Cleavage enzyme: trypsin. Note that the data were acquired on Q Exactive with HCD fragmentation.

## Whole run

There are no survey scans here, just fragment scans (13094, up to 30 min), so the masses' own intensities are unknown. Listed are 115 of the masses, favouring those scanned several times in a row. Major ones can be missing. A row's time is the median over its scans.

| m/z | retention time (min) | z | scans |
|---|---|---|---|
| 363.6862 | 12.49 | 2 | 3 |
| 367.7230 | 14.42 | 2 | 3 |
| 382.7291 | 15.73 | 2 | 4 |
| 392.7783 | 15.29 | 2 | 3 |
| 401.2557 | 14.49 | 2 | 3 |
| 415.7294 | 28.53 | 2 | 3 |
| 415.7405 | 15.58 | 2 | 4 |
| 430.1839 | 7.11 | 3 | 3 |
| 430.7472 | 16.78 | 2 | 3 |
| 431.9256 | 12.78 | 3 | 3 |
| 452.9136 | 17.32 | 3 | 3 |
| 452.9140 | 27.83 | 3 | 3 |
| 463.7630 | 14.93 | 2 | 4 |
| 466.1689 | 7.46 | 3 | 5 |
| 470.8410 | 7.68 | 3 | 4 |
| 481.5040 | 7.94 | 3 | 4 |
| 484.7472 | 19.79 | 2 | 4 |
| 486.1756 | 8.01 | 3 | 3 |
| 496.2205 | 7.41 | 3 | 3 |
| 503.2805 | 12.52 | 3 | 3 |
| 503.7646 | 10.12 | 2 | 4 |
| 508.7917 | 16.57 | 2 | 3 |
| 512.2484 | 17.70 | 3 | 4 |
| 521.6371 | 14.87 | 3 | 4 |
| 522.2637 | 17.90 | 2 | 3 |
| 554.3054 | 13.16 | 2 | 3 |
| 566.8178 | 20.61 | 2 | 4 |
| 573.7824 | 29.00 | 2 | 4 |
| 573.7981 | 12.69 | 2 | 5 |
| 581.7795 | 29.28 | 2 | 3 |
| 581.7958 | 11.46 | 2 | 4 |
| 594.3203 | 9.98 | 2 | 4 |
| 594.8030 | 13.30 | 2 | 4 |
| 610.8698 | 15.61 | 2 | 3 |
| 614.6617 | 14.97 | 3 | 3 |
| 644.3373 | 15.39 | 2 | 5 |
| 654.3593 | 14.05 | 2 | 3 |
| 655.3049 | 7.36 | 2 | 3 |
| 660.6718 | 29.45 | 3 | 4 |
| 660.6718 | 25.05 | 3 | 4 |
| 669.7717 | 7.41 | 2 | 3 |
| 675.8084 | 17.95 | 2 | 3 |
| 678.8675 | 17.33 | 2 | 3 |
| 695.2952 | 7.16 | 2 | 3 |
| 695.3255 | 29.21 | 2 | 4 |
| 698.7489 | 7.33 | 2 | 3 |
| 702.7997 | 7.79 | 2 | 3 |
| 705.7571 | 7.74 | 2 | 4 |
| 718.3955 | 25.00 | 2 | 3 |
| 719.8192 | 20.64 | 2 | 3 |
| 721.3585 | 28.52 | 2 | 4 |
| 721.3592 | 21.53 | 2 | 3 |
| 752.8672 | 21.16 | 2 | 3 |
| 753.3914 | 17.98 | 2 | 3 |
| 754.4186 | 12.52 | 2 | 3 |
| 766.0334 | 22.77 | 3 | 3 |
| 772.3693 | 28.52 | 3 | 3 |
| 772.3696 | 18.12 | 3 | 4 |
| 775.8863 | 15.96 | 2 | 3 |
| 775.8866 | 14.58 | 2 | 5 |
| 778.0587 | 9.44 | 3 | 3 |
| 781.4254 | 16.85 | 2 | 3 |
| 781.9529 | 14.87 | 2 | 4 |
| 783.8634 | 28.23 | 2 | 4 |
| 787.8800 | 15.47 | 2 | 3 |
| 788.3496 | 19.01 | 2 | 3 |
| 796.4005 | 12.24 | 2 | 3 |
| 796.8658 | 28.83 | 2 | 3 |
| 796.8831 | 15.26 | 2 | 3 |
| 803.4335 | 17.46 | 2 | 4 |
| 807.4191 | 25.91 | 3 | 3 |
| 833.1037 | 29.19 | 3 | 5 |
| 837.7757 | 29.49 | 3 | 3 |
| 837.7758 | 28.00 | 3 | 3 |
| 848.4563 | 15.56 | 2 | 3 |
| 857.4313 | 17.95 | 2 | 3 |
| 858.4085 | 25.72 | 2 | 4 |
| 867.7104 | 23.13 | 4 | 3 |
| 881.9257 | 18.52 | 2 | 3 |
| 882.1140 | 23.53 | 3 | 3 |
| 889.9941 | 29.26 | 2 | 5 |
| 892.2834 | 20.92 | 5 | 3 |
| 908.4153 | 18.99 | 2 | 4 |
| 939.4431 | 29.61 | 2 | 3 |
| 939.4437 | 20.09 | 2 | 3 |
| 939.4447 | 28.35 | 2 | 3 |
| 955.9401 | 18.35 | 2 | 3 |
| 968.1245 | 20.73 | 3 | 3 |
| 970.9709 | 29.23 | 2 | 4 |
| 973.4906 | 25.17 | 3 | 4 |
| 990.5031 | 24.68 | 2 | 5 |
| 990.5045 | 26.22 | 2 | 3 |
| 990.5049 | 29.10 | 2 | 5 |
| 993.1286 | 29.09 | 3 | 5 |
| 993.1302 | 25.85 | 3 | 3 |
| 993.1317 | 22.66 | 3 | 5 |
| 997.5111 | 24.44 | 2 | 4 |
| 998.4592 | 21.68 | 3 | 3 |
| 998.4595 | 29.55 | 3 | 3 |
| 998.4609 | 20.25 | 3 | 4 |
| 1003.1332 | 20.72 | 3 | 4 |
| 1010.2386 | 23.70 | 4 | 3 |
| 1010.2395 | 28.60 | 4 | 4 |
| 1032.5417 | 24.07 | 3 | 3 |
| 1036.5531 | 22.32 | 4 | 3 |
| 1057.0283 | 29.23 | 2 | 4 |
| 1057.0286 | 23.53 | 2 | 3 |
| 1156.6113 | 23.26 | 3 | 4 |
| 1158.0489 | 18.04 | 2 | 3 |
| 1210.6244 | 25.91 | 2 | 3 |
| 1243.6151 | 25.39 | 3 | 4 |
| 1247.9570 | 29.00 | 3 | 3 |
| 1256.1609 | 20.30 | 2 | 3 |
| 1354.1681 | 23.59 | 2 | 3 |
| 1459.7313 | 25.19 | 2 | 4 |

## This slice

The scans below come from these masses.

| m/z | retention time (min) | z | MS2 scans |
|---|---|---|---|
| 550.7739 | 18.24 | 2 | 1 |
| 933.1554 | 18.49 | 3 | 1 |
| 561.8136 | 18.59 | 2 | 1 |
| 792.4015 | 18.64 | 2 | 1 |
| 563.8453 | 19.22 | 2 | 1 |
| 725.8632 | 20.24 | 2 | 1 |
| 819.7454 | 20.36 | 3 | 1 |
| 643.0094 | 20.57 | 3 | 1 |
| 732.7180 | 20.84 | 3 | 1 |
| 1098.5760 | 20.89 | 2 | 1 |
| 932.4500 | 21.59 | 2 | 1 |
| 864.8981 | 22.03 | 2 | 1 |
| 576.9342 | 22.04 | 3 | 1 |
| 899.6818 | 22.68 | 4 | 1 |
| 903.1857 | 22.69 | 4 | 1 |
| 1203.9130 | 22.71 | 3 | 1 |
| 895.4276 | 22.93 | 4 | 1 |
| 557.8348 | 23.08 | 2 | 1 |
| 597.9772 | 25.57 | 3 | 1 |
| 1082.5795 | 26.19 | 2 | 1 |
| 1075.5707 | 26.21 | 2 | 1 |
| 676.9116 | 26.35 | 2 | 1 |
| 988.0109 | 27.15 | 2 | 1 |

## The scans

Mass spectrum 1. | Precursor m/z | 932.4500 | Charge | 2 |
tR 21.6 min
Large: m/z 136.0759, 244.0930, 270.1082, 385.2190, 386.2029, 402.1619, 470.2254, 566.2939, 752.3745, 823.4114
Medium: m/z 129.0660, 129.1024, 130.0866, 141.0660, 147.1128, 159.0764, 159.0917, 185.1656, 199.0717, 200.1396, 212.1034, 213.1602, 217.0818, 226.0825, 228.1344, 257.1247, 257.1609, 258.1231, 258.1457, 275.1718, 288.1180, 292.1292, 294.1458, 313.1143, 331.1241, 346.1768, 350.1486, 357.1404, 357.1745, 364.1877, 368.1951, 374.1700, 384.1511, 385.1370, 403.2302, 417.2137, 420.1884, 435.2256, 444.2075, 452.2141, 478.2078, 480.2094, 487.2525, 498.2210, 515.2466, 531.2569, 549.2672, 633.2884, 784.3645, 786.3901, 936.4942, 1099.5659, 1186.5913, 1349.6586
Fragment ions:
147.11	y1 +K
275.17	y2 +Q
403.23	y3 +Q
566.29	y4 +Y
752.37	y5 +W
823.41	y6 +A
936.49	y7 +L
1099.57	y8 +Y
1186.59	y9 +S
1349.66	y10 +Y
159.08	b2 +AS
288.12	b3 +E
402.16	b4 +N
515.25	b5 +I
129.10	y1-H2O
130.09	y1-NH3
257.16	y2-H2O
258.15	y2-NH3
385.22	y3-H2O
386.20	y3-NH3
549.27	y4-NH3
141.07	b2-H2O
270.11	b3-H2O
384.15	b4-H2O
385.14	b4-NH3
498.22	b5-NH3
374.17	a4
487.25	a5
199.07	internal SE-H2O
200.14	internal NI-CO
217.08	internal SE
226.08	internal EN-H2O
228.13	internal NI
244.09	internal EN
257.12	internal QQ
258.12	internal AW
292.13	internal YQ
313.11	internal SEN-H2O
331.12	internal SEN
346.18	internal IYS-H2O
350.15	internal WY
357.17	internal ENI
364.19	internal IYS
420.19	internal YQQ
435.23	internal SYLA
444.21	internal SENI
478.21	internal WYQ
136.08	immonium Y
159.09	immonium W
Best hit: ASENIYSYLAWYQQK (99%)

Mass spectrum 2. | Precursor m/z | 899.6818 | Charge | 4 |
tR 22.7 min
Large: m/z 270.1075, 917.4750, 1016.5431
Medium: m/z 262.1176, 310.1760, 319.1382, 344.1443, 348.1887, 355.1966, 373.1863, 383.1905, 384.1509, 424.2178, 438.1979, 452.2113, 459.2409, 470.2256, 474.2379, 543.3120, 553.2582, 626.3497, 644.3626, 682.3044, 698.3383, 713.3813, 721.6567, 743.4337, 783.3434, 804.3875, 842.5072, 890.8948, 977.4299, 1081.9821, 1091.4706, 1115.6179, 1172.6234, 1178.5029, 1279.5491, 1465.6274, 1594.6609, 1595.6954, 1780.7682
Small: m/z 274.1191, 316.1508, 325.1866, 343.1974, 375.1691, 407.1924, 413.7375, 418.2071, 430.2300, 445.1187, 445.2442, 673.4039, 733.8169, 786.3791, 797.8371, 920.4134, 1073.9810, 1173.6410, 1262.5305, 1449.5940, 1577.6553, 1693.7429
Fragment ions:
310.18	y2 +YK
424.22	y3 +N
553.26	y4 +E
682.30	y5 +E
783.34	y6 +T
920.41	y7 +H
977.43	y8 +G
1091.47	y9 +N
1178.50	y10 +S
1279.55	y11 +T
1465.63	y12 +W
1594.66	y13 +E
797.84	y13²⁺
1693.74	y14 +V
1780.77	y15 +S
890.89	y15²⁺
1081.98	y19²⁺
721.66	y19³⁺
343.20	b3 +KDV
430.23	b4 +S
543.31	b5 +L
644.36	b6 +T
804.39	b7 +C(cam)
917.48	b8 +L
459.24	b8²⁺
1016.54	b9 +V
1115.62	b10 +V
1172.62	b11 +G
407.19	y3-NH3
1262.53	y11-NH3
1577.66	y13-NH3
325.19	b3-H2O
626.35	b6-H2O
786.38	b7-H2O
262.12	internal FN
270.11	internal PGD
274.12	internal C(cam)L
316.15	internal DIS
319.14	internal GFN
373.19	internal C(cam)LV
375.17	internal LTC(cam)
383.19	internal PGDI
384.15	internal NPGD
418.21	internal VGFN
470.23	internal PGDIS
474.24	internal TC(cam)LV
Best hit: KDVSLTC(cam)LVVGFNPGDISVEWTSNGHTEENYK (99%)

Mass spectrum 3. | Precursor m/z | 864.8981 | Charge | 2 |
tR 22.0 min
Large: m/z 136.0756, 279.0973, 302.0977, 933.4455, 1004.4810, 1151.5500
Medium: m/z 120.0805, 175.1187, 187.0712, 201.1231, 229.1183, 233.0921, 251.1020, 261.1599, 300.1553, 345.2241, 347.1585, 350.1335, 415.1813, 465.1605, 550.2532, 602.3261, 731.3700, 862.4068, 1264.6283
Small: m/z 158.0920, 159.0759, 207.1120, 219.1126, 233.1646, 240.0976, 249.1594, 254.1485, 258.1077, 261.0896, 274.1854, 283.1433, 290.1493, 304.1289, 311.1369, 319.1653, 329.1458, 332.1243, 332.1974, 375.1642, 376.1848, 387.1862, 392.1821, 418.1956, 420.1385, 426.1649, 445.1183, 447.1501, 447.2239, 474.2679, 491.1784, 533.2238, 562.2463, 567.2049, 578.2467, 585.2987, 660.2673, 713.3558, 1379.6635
Fragment ions:
175.12	y1 +R
274.19	y2 +V
345.22	y3 +A
474.27	y4 +E
602.33	y5 +Q
731.37	y6 +E
862.41	y7 +M
933.45	y8 +A
1004.48	y9 +A
1151.55	y10 +F
1264.63	y11 +L
1379.66	y12 +D
279.10	b2 +YD
350.13	b3 +A
465.16	b4 +D
578.25	b5 +L
158.09	y1-NH3
585.30	y5-NH3
713.36	y6-H2O
261.09	b2-H2O
332.12	b3-H2O
447.15	b4-H2O
251.10	a2
550.25	a5
159.08	internal DA-CO
187.07	internal DA
201.12	internal DL-CO
219.11	internal FA
229.12	internal DL
233.16	internal LF-CO
240.10	internal EQ-H2O
258.11	internal EQ
261.16	internal LF
290.15	internal FAA
300.16	internal ADL
302.10	internal DAD
311.14	internal QEA-H2O
329.15	internal QEA
332.20	internal LFA
376.18	internal DLF
415.18	internal DADL
447.22	internal ADLF
120.08	immonium F
136.08	immonium Y
Best hit: YDADLFAAMEQEAVR (99%)

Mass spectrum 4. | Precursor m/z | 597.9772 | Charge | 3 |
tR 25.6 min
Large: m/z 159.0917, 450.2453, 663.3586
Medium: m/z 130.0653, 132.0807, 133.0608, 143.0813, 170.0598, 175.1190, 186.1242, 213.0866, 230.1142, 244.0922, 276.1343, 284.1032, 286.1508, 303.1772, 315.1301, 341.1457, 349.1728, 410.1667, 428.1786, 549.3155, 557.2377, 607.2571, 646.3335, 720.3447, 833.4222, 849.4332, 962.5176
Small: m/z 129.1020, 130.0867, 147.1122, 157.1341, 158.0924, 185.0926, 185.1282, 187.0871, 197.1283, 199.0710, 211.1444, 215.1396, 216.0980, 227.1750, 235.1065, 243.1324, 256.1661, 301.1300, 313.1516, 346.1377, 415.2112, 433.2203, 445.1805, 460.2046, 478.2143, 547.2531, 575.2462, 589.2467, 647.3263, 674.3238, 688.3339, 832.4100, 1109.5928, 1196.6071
Fragment ions:
175.12	y1 +R
303.18	y2 +Q
450.25	y3 +F
549.32	y4 +V
663.36	y5 +N
849.43	y6 +W
962.52	y7 +L
1109.59	y8 +F
1196.61	y9 +S
720.34	y11²⁺ +DQ
143.08	b2 +AA
256.17	b3 +L
158.09	y1-NH3
286.15	y2-NH3
433.22	y3-NH3
646.33	y5-NH3
832.41	y6-NH3
157.13	internal AL-CO
185.09	internal PD-CO
185.13	internal AL
211.14	internal LP
213.09	internal PD
216.10	internal QS
235.11	internal SF
244.09	internal DQ
276.13	internal FQ
301.13	internal WN
341.15	internal PDQ
428.18	internal PDQS
575.25	internal PDQSF
688.33	internal PDQSFL
159.09	immonium W
Best hit: AALPDQSFLWNVFQR (99%)

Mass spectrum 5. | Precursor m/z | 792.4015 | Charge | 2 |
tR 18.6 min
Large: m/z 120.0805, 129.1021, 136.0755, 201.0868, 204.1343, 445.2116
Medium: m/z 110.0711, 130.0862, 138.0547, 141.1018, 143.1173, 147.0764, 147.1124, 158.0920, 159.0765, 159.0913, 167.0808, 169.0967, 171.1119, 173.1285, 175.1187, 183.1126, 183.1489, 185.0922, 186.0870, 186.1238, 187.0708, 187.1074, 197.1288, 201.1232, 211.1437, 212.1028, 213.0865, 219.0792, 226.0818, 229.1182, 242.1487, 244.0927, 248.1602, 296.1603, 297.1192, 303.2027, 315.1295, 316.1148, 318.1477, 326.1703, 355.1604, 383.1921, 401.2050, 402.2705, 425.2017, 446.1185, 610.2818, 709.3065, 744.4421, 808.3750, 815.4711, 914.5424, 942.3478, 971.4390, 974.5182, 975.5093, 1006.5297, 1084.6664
Fragment ions:
147.11	y1 +K
204.13	y2 +G
303.20	y3 +V
402.27	y4 +V
974.52	y10
296.16	b3 +(pyro)-QIA
425.20	b4 +E
610.28	b6 +NA
129.10	y1-H2O
130.09	y1-NH3
186.12	y2-H2O
187.11	y2-NH3
197.13	a2
244.09	internal AGD
297.12	internal AEN-H2O
315.13	internal AEN
316.11	internal DEA
401.21	internal EASI
Best hit: (pyro)-QIAENAGDEASIVVGK (90%)

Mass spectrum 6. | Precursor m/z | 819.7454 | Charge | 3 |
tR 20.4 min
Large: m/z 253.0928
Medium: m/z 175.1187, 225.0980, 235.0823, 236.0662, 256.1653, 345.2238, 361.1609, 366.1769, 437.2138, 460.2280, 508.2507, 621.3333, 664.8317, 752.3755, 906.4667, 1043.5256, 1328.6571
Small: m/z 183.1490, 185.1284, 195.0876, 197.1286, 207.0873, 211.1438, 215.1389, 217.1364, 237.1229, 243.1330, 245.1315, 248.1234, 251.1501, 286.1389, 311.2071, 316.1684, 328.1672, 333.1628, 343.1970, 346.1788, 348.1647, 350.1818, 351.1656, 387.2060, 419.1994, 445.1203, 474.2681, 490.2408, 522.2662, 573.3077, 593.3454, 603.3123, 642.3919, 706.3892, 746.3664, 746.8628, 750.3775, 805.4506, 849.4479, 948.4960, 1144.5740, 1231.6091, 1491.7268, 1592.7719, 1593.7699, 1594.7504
Fragment ions:
175.12	y1 +R
345.22	y3 +GI
474.27	y4 +E
603.31	y5 +E
750.38	y6 +F
849.45	y7 +V
906.47	y8 +G
1043.53	y9 +H
522.27	y9²⁺
1144.57	y10 +T
1231.61	y11 +S
1328.66	y12 +P
664.83	y12²⁺
1491.73	y13 +Y
746.37	y13²⁺
1592.77	y14 +T
253.09	b2 +DH
366.18	b3 +L
437.21	b4 +A
508.25	b5 +A
621.33	b6 +L
752.38	b7 +M
235.08	b2-H2O
348.16	b3-H2O
419.20	b4-H2O
490.24	b5-H2O
948.50	b9-H2O
225.10	a2
185.13	internal LA
195.09	internal HG
197.13	internal IT-H2O
215.14	internal IT
217.14	internal LM-CO
245.13	internal LM
251.15	internal HL
256.17	internal LAA
286.14	internal PST
316.17	internal ALM
328.17	internal MIT-H2O
346.18	internal MIT
387.21	internal AALM
746.86	y13²⁺ iso1
1593.77	y14 iso1
Best hit: DHLAALMITYPSTHGVFEEGIR (99%)

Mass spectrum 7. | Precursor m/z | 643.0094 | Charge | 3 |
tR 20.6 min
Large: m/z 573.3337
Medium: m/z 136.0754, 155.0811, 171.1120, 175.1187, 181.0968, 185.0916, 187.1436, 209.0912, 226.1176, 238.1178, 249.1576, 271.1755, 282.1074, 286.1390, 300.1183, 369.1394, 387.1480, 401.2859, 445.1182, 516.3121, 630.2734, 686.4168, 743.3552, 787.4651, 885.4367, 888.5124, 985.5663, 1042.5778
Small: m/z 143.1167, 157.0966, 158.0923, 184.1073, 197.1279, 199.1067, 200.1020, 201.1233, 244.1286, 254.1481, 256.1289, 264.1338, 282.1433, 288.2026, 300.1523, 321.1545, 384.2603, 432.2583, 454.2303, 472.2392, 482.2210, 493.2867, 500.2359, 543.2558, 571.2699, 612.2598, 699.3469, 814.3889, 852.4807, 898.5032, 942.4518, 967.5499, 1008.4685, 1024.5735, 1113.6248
Fragment ions:
175.12	y1 +R
288.20	y2 +L
401.29	y3 +L
516.31	y4 +D
573.33	y5 +G
686.42	y6 +L
787.47	y7 +T
888.51	y8 +T
985.57	y9 +P
493.29	y9²⁺
1042.58	y10 +G
1113.62	y11 +A
244.13	b2 +DK
630.27	b6
743.36	b7 +I
814.39	b8 +A
885.44	b9 +A
942.45	b10 +G
158.09	y1-NH3
271.18	y2-NH3
384.26	y3-NH3
967.55	y9-H2O
1024.57	y10-H2O
226.12	b2-H2O
612.26	b6-H2O
143.12	internal LG-CO
155.08	internal GP
157.10	internal PS-CO
171.11	internal LG
181.10	internal PT-H2O
185.09	internal PS
199.11	internal PT
200.10	internal AAG
201.12	internal SI
238.12	internal GPT-H2O
256.13	internal GPT
282.11	internal PSD-H2O
282.14	internal PTT-H2O
286.14	internal LGD
300.12	internal PSD
300.15	internal PTT
387.15	internal PSDS
500.24	internal PSDSI
571.27	internal PSDSIA
Best hit: DKPSDSIAAGPTTLGDLLR (99%)

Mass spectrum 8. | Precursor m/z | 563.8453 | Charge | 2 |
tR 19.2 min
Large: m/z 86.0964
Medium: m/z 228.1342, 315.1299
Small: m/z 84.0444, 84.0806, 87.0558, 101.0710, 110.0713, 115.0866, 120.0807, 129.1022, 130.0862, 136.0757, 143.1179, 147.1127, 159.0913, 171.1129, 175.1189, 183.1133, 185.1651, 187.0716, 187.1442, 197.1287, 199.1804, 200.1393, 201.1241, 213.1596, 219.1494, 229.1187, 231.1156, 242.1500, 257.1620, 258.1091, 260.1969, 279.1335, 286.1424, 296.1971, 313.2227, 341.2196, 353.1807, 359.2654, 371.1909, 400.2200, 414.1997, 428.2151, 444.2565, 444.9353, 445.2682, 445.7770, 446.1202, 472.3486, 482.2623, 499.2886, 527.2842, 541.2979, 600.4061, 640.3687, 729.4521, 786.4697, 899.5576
Fragment ions: nothing assigned
Best hit: no peptide assigned

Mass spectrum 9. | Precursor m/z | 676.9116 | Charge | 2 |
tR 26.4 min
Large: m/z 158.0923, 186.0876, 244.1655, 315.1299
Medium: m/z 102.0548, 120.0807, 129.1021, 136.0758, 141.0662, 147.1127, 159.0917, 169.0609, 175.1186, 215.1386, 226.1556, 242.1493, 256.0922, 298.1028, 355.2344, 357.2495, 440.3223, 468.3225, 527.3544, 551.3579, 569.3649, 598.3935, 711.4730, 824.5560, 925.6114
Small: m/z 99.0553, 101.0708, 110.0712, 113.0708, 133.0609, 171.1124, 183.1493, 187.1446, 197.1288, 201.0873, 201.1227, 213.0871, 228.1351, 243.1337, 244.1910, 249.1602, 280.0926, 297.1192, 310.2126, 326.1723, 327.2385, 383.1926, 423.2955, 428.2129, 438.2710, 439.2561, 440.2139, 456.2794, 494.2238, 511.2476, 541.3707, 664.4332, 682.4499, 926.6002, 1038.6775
Fragment ions:
147.11	y1 +K
244.17	y2 +P
357.25	y3 +L
527.35	y5 +GL
598.39	y6 +A
711.47	y7 +L
824.56	y8 +L
925.61	y9 +T
186.09	b2 +NA
315.13	b3 +E
428.21	b4 +L
129.10	y1-H2O
226.16	y2-H2O
169.06	b2-NH3
297.12	b3-H2O
298.10	b3-NH3
511.25	b5-H2O
158.09	a2
171.11	internal GL
187.14	internal LT-CO
197.13	internal LT-H2O
201.09	internal AE
215.14	internal LT
242.15	internal LAG
243.13	internal EL
355.23	internal LLAG
102.05	immonium E
Best hit: NAELTLLAGLLPK (99%)

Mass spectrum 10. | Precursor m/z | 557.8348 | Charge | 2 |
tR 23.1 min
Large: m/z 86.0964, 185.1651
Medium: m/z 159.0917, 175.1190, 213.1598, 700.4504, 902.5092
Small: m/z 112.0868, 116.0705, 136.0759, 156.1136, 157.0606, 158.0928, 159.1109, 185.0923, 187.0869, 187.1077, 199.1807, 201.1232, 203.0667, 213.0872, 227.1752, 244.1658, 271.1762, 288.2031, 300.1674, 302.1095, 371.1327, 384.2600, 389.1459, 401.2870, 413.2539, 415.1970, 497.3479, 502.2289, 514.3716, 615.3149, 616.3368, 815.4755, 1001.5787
Fragment ions:
175.12	y1 +R
288.20	y2 +I
401.29	y3 +L
514.37	y4 +L
700.45	y5 +W
815.48	y6 +D
902.51	y7 +S
1001.58	y8 +V
213.16	b2 +LV
158.09	y1-NH3
271.18	y2-NH3
384.26	y3-NH3
497.35	y4-NH3
185.17	a2
187.11	internal VS
199.18	internal LL-CO
203.07	internal SD
227.18	internal LL
371.13	internal SDW-H2O
389.15	internal SDW
413.25	internal WLL
415.20	internal DWL
502.23	internal SDWL
86.10	immonium L/I
112.09	immonium R-NH3
159.09	immonium W
Best hit: LVSDWLLIR (99%)

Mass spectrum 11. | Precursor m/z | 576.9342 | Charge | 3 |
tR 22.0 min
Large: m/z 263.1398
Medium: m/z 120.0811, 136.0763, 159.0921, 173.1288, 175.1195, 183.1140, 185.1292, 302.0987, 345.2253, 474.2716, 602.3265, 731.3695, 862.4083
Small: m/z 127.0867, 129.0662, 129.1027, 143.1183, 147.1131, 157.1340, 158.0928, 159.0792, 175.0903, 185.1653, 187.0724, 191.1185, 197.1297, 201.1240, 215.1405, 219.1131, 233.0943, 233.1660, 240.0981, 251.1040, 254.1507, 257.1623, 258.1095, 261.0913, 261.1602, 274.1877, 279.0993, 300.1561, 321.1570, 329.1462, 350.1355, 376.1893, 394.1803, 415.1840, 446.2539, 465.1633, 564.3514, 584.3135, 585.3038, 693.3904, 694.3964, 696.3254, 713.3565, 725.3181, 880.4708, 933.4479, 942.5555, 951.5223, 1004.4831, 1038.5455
Same neutral mass as scan 3, in a different charge state and at about the same time. Recurring here: scan 3's y2, y3, y4, y5, y6, y7, y8 and y9.
Fragment ions:
175.12	y1 +R
274.19	y2 +V
345.23	y3 +A
474.27	y4 +E
602.33	y5 +Q
731.37	y6 +E
862.41	y7 +M
933.45	y8 +A
1004.48	y9 +A
279.10	b2 +YD
350.14	b3 +A
465.16	b4 +D
725.32	b6 +LF
158.09	y1-NH3
257.16	y2-NH3
584.31	y5-H2O
585.30	y5-NH3
713.36	y6-H2O
251.10	a2
187.07	internal DA
191.12	internal FA-CO
219.11	internal FA
233.09	internal ME-CO
233.17	internal LF-CO
240.10	internal EQ-H2O
258.11	internal EQ
261.09	internal ME
261.16	internal LF
300.16	internal ADL
302.10	internal DAD
329.15	internal QEA
376.19	internal DLF
415.18	internal DADL
120.08	immonium F
136.08	immonium Y
Best hit: YDADLFAAMEQEAVR (99%)

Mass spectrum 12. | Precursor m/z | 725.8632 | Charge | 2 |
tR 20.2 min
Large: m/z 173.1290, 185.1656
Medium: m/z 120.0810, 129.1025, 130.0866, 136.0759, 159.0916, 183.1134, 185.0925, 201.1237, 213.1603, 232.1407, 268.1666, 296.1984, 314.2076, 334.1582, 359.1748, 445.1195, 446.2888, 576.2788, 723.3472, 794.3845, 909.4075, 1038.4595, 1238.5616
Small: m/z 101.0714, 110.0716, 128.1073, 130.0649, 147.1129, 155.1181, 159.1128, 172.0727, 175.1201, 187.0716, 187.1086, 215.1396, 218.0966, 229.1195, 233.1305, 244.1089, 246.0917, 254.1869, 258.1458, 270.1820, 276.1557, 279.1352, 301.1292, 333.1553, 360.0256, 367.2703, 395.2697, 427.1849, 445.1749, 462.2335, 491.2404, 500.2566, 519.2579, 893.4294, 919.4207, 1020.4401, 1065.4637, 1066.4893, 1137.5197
Fragment ions:
147.11	y1 +K
276.16	y2 +E
462.23	y3 +W
519.26	y4 +G
576.28	y5 +G
723.35	y6 +F
794.38	y7 +A
909.41	y8 +D
213.16	b2 +LV
129.10	y1-H2O
130.09	y1-NH3
258.15	y2-H2O
185.17	a2
301.13	internal GGW
333.16	internal AFGG
120.08	immonium F
159.09	immonium W
Best hit: LVNVNDAFGGWEK with an M+2 precursor (95%)

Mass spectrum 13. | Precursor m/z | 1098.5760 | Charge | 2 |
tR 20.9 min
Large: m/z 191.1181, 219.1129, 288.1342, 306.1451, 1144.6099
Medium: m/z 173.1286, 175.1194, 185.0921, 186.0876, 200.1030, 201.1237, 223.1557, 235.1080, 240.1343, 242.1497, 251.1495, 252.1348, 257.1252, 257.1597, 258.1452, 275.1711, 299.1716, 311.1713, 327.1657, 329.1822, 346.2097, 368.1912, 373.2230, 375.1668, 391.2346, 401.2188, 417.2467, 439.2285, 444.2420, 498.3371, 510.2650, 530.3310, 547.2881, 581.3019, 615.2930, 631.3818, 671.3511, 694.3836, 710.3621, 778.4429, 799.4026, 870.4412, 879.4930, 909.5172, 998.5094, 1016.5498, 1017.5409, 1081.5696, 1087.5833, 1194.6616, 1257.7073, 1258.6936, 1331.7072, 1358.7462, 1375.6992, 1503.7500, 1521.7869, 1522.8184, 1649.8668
Fragment ions:
275.17	y2 +QK
346.21	y3 +A
417.25	y4 +A
530.33	y5 +L
631.38	y6 +T
778.44	y7 +F
879.49	y8 +T
1016.55	y9 +H
1087.58	y10 +A
1144.61	y11 +G
1257.71	y12 +I
1358.75	y13 +T
1649.87	y16 +GAY
219.11	b2 +AF
306.15	b3 +S
547.29	b5 +LQ
257.16	y2-H2O
258.15	y2-NH3
329.18	y3-NH3
288.13	b3-H2O
401.22	b4-H2O
191.12	a2
173.13	internal SL-CO
186.09	internal QG
200.10	internal AQ
201.12	internal SL
235.11	internal FS
242.15	internal LQ
257.13	internal QGA
299.17	internal LQG
Best hit: AFSLQGAYTIGAHTFTLAAQK (99%)

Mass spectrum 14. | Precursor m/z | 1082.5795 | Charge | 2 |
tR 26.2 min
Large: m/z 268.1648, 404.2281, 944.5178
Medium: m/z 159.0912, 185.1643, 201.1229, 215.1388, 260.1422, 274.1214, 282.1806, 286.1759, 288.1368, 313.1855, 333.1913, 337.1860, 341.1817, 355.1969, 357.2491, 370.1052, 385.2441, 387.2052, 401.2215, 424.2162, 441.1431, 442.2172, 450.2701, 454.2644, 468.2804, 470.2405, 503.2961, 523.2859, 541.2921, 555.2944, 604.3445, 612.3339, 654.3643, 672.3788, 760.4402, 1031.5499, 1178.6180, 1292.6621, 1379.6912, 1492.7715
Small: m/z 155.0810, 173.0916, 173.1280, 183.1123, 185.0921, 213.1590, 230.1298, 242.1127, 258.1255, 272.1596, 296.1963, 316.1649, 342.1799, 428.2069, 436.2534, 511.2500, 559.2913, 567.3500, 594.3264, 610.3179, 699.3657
Fragment ions:
333.19	y2 +WK
404.23	y3 +A
503.30	y4 +V
604.34	y5 +T
760.44	y7 +GV
944.52	y9 +PS
1031.55	y10 +S
1178.62	y11 +F
1292.66	y12 +N
1379.69	y13 +S
1492.77	y14 +I
173.09	b2 +AT
286.18	b3 +L
385.24	b4 +V
559.29	b5 +C(pam)
672.38	b6 +L
316.16	y2-NH3
387.21	y3-NH3
155.08	b2-H2O
268.16	b3-H2O
654.36	b6-H2O
357.25	a4
173.13	internal IS-CO
183.11	internal IS-H2O
185.09	internal SP
185.16	internal LV-CO
201.12	internal IS
213.16	internal LV
215.14	internal TL
230.13	internal AW-CO
242.11	internal PSG
258.13	internal AW
260.14	internal C(pam)L-CO
272.16	internal TVA
274.12	internal VC(pam)
288.14	internal C(pam)L
341.18	internal PSGV
401.22	internal C(pam)LI
159.09	immonium W
Best hit: ATLVC(pam)LISNFSPSGVTVAWK (90%)

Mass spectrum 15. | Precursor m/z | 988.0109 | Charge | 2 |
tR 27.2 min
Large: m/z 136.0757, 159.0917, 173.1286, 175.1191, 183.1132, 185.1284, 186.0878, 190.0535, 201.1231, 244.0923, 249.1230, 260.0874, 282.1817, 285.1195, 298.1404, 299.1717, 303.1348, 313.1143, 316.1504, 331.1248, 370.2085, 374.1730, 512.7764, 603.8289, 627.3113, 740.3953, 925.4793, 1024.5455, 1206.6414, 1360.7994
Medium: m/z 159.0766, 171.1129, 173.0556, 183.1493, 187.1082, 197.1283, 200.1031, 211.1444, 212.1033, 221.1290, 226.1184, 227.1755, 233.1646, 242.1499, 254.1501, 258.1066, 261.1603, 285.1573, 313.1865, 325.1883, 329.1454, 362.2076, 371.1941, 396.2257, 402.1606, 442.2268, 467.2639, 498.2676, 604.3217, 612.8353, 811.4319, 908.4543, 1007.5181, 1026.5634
Fragment ions:
171.11	b2 +LG
299.17	b3 +Q
370.21	b4 +A
498.27	b5 +Q
627.31	b6 +E
740.40	b7 +I
811.43	b8 +A
925.48	b9 +N
1024.55	b10 +V
200.10	y3-H2O
402.16	y5-H2O
908.45	b9-NH3
1007.52	b10-NH3
1206.64	b12-H2O
244.09	internal DGA
260.09	internal SDG
285.16	internal ANV
313.19	internal NVV
329.15	internal AQE
331.12	internal ASDG
362.21	internal TFL
371.19	internal QEI
442.23	internal AQEI
Best hit: LGQAQEIANVVTFLASDGAA (90%)

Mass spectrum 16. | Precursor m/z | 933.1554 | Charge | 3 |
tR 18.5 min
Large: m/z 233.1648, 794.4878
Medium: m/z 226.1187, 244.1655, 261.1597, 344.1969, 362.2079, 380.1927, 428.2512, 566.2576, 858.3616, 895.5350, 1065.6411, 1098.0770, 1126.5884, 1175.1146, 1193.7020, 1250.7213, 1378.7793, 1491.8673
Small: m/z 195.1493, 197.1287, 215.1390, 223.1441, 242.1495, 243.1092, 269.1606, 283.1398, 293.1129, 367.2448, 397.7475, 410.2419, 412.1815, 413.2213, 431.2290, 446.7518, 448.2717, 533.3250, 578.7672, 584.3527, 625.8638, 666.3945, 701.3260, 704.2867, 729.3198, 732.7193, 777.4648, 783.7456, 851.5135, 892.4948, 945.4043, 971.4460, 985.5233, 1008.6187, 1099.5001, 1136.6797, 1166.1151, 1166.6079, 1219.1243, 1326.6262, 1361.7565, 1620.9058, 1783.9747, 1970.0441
Fragment ions:
244.17	y2 +PK
428.25	y4 +PS
584.35	y5 +R
794.49	y7 +PL
397.75	y7²⁺
895.54	y8 +T
448.27	y8²⁺
1008.62	y9 +L
1065.64	y10 +G
533.33	y10²⁺
1136.68	y11 +A
1193.70	y12 +G
1250.72	y13 +G
625.86	y13²⁺
1378.78	y14 +Q
1491.87	y15 +L
1620.91	y16 +E
1783.97	y17 +Y
892.49	y17²⁺
1970.04	y19 +GE
985.52	y19²⁺
1098.08	y21²⁺ +PQ
1126.59	y22²⁺ +G
1175.11	y23²⁺ +P
261.16	b2 +FI
362.21	b3 +T
410.24	y4-H2O
777.46	y7-NH3
1361.76	y14-NH3
1166.12	y23-H2O²⁺
1166.61	y23-NH3²⁺
344.20	b3-H2O
431.23	b4-H2O
233.16	a2
197.13	internal IT-H2O
215.14	internal IT
226.12	internal PQ
242.15	internal LQ
243.11	internal QGG
283.14	internal GPQ
293.11	internal EY
367.24	internal PLR
380.19	internal PGPQ
412.18	internal PQGE
566.26	internal PGPQGE
704.29	internal PQGEYE
Best hit: FITSPGPQGEYELQGGAGLTPLRPSPK (99%)

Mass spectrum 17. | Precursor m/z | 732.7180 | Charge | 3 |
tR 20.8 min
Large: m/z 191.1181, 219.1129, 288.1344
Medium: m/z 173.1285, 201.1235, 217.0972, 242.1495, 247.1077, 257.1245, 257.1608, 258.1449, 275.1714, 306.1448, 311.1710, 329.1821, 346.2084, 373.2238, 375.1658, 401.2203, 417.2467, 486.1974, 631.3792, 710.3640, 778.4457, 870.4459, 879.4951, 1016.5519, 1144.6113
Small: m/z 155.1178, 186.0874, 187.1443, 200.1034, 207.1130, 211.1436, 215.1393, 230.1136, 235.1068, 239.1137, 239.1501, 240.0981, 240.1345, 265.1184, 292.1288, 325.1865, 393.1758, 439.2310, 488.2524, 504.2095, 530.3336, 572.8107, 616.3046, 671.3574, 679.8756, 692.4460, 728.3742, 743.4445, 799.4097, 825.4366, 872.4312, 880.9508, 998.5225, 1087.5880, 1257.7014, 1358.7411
The same neutral mass as scan 13, in a different charge state and at about the same time. The peaks in common include scan 13's y6, y7, y8, y9, y10, y11, y12 and y13.
Fragment ions:
275.17	y2 +QK
346.21	y3 +A
417.25	y4 +A
530.33	y5 +L
631.38	y6 +T
778.45	y7 +F
879.50	y8 +T
1016.55	y9 +H
1087.59	y10 +A
1144.61	y11 +G
572.81	y11²⁺
1257.70	y12 +I
1358.74	y13 +T
679.88	y13²⁺
825.44	y16²⁺ +GAY
219.11	b2 +AF
306.14	b3 +S
257.16	y2-H2O
258.14	y2-NH3
329.18	y3-NH3
671.36	y13-NH3²⁺
880.95	y17-NH3²⁺
288.13	b3-H2O
401.22	b4-H2O
191.12	a2
173.13	internal SL-CO
186.09	internal QG
187.14	internal TI-CO
200.10	internal AQ
201.12	internal SL
207.11	internal FS-CO
215.14	internal TI
217.10	internal FS-H2O
235.11	internal FS
239.11	internal HT
242.15	internal LQ
247.11	internal YT-H2O
257.12	internal QGA
265.12	internal YT
292.13	internal GAY
393.18	internal GAYT
Best hit: AFSLQGAYTIGAHTFTLAAQK (99%)

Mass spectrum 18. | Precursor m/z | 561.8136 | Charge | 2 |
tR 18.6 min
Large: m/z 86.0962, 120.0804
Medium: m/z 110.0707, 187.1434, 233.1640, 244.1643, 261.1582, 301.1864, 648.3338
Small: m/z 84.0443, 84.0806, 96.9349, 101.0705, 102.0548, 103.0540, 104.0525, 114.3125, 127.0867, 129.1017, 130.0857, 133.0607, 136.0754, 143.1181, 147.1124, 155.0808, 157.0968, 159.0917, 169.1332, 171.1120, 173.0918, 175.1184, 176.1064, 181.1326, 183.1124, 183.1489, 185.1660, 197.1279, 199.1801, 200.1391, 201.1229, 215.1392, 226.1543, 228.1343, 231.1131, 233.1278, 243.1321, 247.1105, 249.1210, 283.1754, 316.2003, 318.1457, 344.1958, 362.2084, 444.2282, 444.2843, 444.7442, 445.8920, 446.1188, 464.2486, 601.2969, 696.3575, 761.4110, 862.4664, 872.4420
Fragment ions:
147.11	y1 +K
244.16	y2 +P
301.19	y3 +G
464.25	y4 +Y
648.33	y6 +SP
761.41	y7 +I
862.47	y8 +T
261.16	b2 +LF
362.21	b3 +T
129.10	y1-H2O
130.09	y1-NH3
226.15	y2-H2O
283.18	y3-H2O
344.20	b3-H2O
233.16	a2
127.09	internal GP-CO
155.08	internal GP
183.11	internal IS-H2O
187.14	internal TI-CO
197.13	internal TI-H2O
201.12	internal IS
215.14	internal TI
231.11	internal FT-H2O
249.12	internal FT
318.15	internal PYG
84.08	immonium K-NH3
86.10	immonium L/I
120.08	immonium F
136.08	immonium Y
Best hit: LFTISPYGPK (99%)

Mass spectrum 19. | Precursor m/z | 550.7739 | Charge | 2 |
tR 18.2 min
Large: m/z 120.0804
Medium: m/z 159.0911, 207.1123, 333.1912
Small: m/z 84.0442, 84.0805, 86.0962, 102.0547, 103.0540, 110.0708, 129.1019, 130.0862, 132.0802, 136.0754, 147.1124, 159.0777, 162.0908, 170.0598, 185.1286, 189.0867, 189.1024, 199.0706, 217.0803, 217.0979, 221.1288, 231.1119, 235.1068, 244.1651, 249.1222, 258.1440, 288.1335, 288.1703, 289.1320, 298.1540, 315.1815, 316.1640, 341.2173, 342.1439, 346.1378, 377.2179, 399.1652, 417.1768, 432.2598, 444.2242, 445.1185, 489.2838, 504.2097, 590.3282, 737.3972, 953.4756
Fragment ions:
147.11	y1 +K
333.19	y2 +W
432.26	y3 +V
489.28	y4 +G
590.33	y5 +T
737.40	y6 +F
953.48	y8 +SE
235.11	b2 +FS
129.10	y1-H2O
130.09	y1-NH3
315.18	y2-H2O
316.16	y2-NH3
217.10	b2-H2O
346.14	b3-H2O
207.11	a2
159.08	internal TG
189.09	internal SE-CO
199.07	internal SE-H2O
217.08	internal SE
221.13	internal FT-CO
231.11	internal FT-H2O
249.12	internal FT
258.14	internal TGV
444.22	internal TGVW
84.04	immonium E-H2O
84.08	immonium K-NH3
102.05	immonium E
120.08	immonium F
159.09	immonium W
Best hit: FSEFTGVWK (99%)

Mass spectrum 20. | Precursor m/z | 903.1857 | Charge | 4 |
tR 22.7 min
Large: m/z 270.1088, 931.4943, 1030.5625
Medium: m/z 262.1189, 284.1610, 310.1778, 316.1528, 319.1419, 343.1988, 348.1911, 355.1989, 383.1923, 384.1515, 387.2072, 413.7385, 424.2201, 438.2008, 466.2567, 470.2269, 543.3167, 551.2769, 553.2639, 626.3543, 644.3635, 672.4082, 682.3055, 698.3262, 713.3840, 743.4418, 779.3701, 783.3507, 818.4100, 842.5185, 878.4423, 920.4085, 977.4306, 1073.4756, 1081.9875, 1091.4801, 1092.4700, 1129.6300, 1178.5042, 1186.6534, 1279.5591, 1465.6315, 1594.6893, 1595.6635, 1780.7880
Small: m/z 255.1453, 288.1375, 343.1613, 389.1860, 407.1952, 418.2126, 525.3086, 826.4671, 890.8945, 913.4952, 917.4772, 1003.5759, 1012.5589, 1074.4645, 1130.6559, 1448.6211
Relative to scan 2, this peptide measures about 14.02 Da heavier. Shared peaks include that scan's y9, y10, y11, y12, y13, y15, y15²⁺ and y19²⁺. Shifted by that mass: that scan's b7 to 818.41, b8 to 931.49, b9 to 1030.56, b10 to 1129.63, b11 to 1186.65.
Fragment ions:
310.18	y2 +YK
424.22	y3 +N
553.26	y4 +E
682.31	y5 +E
783.35	y6 +T
920.41	y7 +H
977.43	y8 +G
1091.48	y9 +N
1178.50	y10 +S
1279.56	y11 +T
1465.63	y12 +W
1594.69	y13 +E
1780.79	y15 +SV
890.89	y15²⁺
1081.99	y19²⁺
343.20	b3 +KDV
543.32	b5 +SL
644.36	b6 +T
818.41	b7 +C(pam)
931.49	b8 +L
1030.56	b9 +V
1129.63	b10 +V
1186.65	b11 +G
407.20	y3-NH3
1073.48	y9-H2O
1448.62	y12-NH3
525.31	b5-H2O
626.35	b6-H2O
1012.56	b9-H2O
262.12	internal FN
270.11	internal PGD
288.14	internal C(pam)L
316.15	internal DIS
319.14	internal GFN
383.19	internal PGDI
384.15	internal NPGD
387.21	internal C(pam)LV
389.19	internal LTC(pam)
418.21	internal VGFN
470.23	internal PGDIS
Best hit: KDVSLTC(pam)LVVGFNPGDISVEWTSNGHTEENYK (90%)

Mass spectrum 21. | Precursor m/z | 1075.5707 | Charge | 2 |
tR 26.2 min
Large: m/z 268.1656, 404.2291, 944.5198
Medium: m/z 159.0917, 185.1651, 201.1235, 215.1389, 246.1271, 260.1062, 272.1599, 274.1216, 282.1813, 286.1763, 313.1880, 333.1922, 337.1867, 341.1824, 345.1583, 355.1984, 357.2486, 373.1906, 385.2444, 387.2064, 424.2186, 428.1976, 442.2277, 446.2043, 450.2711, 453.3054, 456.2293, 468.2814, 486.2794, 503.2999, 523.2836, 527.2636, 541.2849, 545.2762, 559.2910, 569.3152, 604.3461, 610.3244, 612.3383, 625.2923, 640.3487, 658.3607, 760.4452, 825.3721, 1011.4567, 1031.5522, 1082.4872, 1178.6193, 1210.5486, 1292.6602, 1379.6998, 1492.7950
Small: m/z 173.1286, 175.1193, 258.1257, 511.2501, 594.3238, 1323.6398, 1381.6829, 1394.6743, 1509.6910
Relative to scan 14, this peptide measures about 14.02 Da lighter. The peaks in common include that scan's y3, y4, y5, y9, y10, y11, y12 and y13. Shifted by that mass: scan 14's b5 to 545.28, b6 to 658.36.
Fragment ions:
333.19	y2 +WK
404.23	y3 +A
503.30	y4 +V
604.35	y5 +T
944.52	y9
1031.55	y10 +S
1178.62	y11 +F
1292.66	y12 +N
1379.70	y13 +S
286.18	b3 +ATL
385.24	b4 +V
545.28	b5 +C(cam)
658.36	b6 +L
387.21	y3-NH3
268.17	b3-H2O
527.26	b5-H2O
640.35	b6-H2O
357.25	a4
173.13	internal IS-CO
201.12	internal IS
215.14	internal TL
246.13	internal C(cam)L-CO
258.13	internal AW
260.11	internal VC(cam)
272.16	internal TVA
274.12	internal C(cam)L
341.18	internal PSGV
373.19	internal LVC(cam)
442.23	internal PSGVT
446.20	internal NFSP
159.09	immonium W
Best hit: ATLVC(cam)LISNFSPSGVTVAWK (99%)

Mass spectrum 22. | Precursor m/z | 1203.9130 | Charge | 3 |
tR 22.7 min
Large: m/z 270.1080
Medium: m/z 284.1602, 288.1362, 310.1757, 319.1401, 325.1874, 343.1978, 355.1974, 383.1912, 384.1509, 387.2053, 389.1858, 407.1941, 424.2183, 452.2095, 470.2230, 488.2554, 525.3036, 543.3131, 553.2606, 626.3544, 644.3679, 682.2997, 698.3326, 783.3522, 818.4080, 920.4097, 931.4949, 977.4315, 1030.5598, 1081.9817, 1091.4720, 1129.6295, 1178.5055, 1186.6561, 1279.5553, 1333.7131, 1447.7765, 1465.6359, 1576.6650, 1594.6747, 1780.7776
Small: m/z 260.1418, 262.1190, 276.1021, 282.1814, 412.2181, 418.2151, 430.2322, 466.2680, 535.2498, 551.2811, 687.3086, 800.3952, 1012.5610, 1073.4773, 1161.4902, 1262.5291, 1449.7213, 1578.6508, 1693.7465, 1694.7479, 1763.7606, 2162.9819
The same neutral mass as scan 20, at another charge and at about the same time. Recurring here: that scan's y8, y9, y10, y11, y12, y13, y15 and y19²⁺.
Fragment ions:
310.18	y2 +YK
424.22	y3 +N
553.26	y4 +E
682.30	y5 +E
783.35	y6 +T
920.41	y7 +H
977.43	y8 +G
1091.47	y9 +N
1178.51	y10 +S
1279.56	y11 +T
1465.64	y12 +W
1594.67	y13 +E
1693.75	y14 +V
1780.78	y15 +S
2162.98	y19
1081.98	y19²⁺
343.20	b3 +KDV
430.23	b4 +S
543.31	b5 +L
644.37	b6 +T
818.41	b7 +C(pam)
931.49	b8 +L
1030.56	b9 +V
1129.63	b10 +V
1186.66	b11 +G
1333.71	b12 +F
1447.78	b13 +N
407.19	y3-NH3
535.25	y4-H2O
1161.49	y10-NH3
1262.53	y11-NH3
1576.67	y13-H2O
1763.76	y15-NH3
325.19	b3-H2O
412.22	b4-H2O
525.30	b5-H2O
626.35	b6-H2O
800.40	b7-H2O
1012.56	b9-H2O
260.14	internal C(pam)L-CO
262.12	internal FN
270.11	internal PGD
276.10	internal TC(pam)
288.14	internal C(pam)L
319.14	internal GFN
383.19	internal PGDI
384.15	internal NPGD
387.21	internal C(pam)LV
389.19	internal LTC(pam)
470.22	internal PGDIS
488.26	internal TC(pam)LV
1694.75	y14 iso1
Best hit: KDVSLTC(pam)LVVGFNPGDISVEWTSNGHTEENYK (90%)

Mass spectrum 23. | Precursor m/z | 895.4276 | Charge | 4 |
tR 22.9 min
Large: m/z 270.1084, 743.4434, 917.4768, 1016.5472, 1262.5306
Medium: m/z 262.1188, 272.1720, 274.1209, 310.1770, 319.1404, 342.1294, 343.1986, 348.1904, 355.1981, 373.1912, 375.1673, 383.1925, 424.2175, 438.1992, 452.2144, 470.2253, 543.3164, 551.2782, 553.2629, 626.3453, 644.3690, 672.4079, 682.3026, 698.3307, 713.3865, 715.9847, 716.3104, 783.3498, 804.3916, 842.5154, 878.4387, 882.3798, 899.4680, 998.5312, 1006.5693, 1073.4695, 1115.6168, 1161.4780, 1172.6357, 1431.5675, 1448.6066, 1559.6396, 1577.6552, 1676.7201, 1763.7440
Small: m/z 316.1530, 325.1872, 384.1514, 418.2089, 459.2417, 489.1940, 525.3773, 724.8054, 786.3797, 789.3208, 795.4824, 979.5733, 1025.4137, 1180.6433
Against scan 2, the neutral mass is about 17.02 Da lighter. Recurring here: scan 2's b9, b10, b11, y2, y3, y4, y5 and y6. Shifted by that mass, divided by the ion's charge: that scan's y10 to 1161.48, y11 to 1262.53, y12 to 1448.61, y13 to 1577.66, y13²⁺ to 789.32.
Fragment ions:
310.18	y2 +YK
424.22	y3 +N
553.26	y4 +E
682.30	y5 +E
783.35	y6 +T
1161.48	y10
1262.53	y11 +T
1448.61	y12 +W
724.81	y12²⁺
1577.66	y13 +E
789.32	y13²⁺
1676.72	y14 +V
1763.74	y15 +S
882.38	y15²⁺
1073.47	y19²⁺
715.98	y19³⁺
343.20	b3 +KDV
543.32	b5 +SL
644.37	b6 +T
804.39	b7 +C(cam)
917.48	b8 +L
459.24	b8²⁺
1016.55	b9 +V
1115.62	b10 +V
1172.64	b11 +G
1431.57	y12-NH3
1559.64	y13-H2O
325.19	b3-H2O
626.35	b6-H2O
786.38	b7-H2O
899.47	b8-H2O
998.53	b9-H2O
262.12	internal FN
270.11	internal PGD
274.12	internal C(cam)L
316.15	internal DIS
319.14	internal GFN
373.19	internal C(cam)LV
375.17	internal LTC(cam)
383.19	internal PGDI
384.15	internal NPGD
418.21	internal VGFN
470.23	internal PGDIS
Best hit: KDVSLTC(cam)LVVGFNPGDISVEWTSN(-nh3)GHTEENYK (70%)

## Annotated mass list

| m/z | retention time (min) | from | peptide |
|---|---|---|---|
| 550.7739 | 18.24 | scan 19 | FSEFTGVWK |
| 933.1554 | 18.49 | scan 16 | FITSPGPQGEYELQGGAGLTPLRPSPK |
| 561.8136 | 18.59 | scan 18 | LFTISPYGPK |
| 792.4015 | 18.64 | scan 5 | (pyro)-QIAENAGDEASIVVGK |
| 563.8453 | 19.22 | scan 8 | unknown |
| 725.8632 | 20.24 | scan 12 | LVNVNDAFGGWEK with an M+2 precursor |
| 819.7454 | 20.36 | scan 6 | DHLAALMITYPSTHGVFEEGIR |
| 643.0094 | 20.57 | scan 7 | DKPSDSIAAGPTTLGDLLR |
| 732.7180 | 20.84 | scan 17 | AFSLQGAYTIGAHTFTLAAQK |
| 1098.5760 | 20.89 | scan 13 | AFSLQGAYTIGAHTFTLAAQK |
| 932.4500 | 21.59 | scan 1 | ASENIYSYLAWYQQK |
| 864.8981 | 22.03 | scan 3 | YDADLFAAMEQEAVR |
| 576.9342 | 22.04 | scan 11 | YDADLFAAMEQEAVR |
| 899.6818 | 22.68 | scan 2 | KDVSLTC(cam)LVVGFNPGDISVEWTSNGHTEENYK |
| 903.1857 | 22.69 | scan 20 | KDVSLTC(pam)LVVGFNPGDISVEWTSNGHTEENYK |
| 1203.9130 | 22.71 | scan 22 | KDVSLTC(pam)LVVGFNPGDISVEWTSNGHTEENYK |
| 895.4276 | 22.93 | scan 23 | KDVSLTC(cam)LVVGFNPGDISVEWTSN(-nh3)GHTEENYK (uncertain) |
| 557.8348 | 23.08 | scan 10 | LVSDWLLIR |
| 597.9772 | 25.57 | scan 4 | AALPDQSFLWNVFQR |
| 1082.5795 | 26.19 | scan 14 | ATLVC(pam)LISNFSPSGVTVAWK |
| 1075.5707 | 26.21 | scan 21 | ATLVC(cam)LISNFSPSGVTVAWK |
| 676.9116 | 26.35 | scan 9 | NAELTLLAGLLPK |
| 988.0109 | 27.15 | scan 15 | LGQAQEIANVVTFLASDGAA |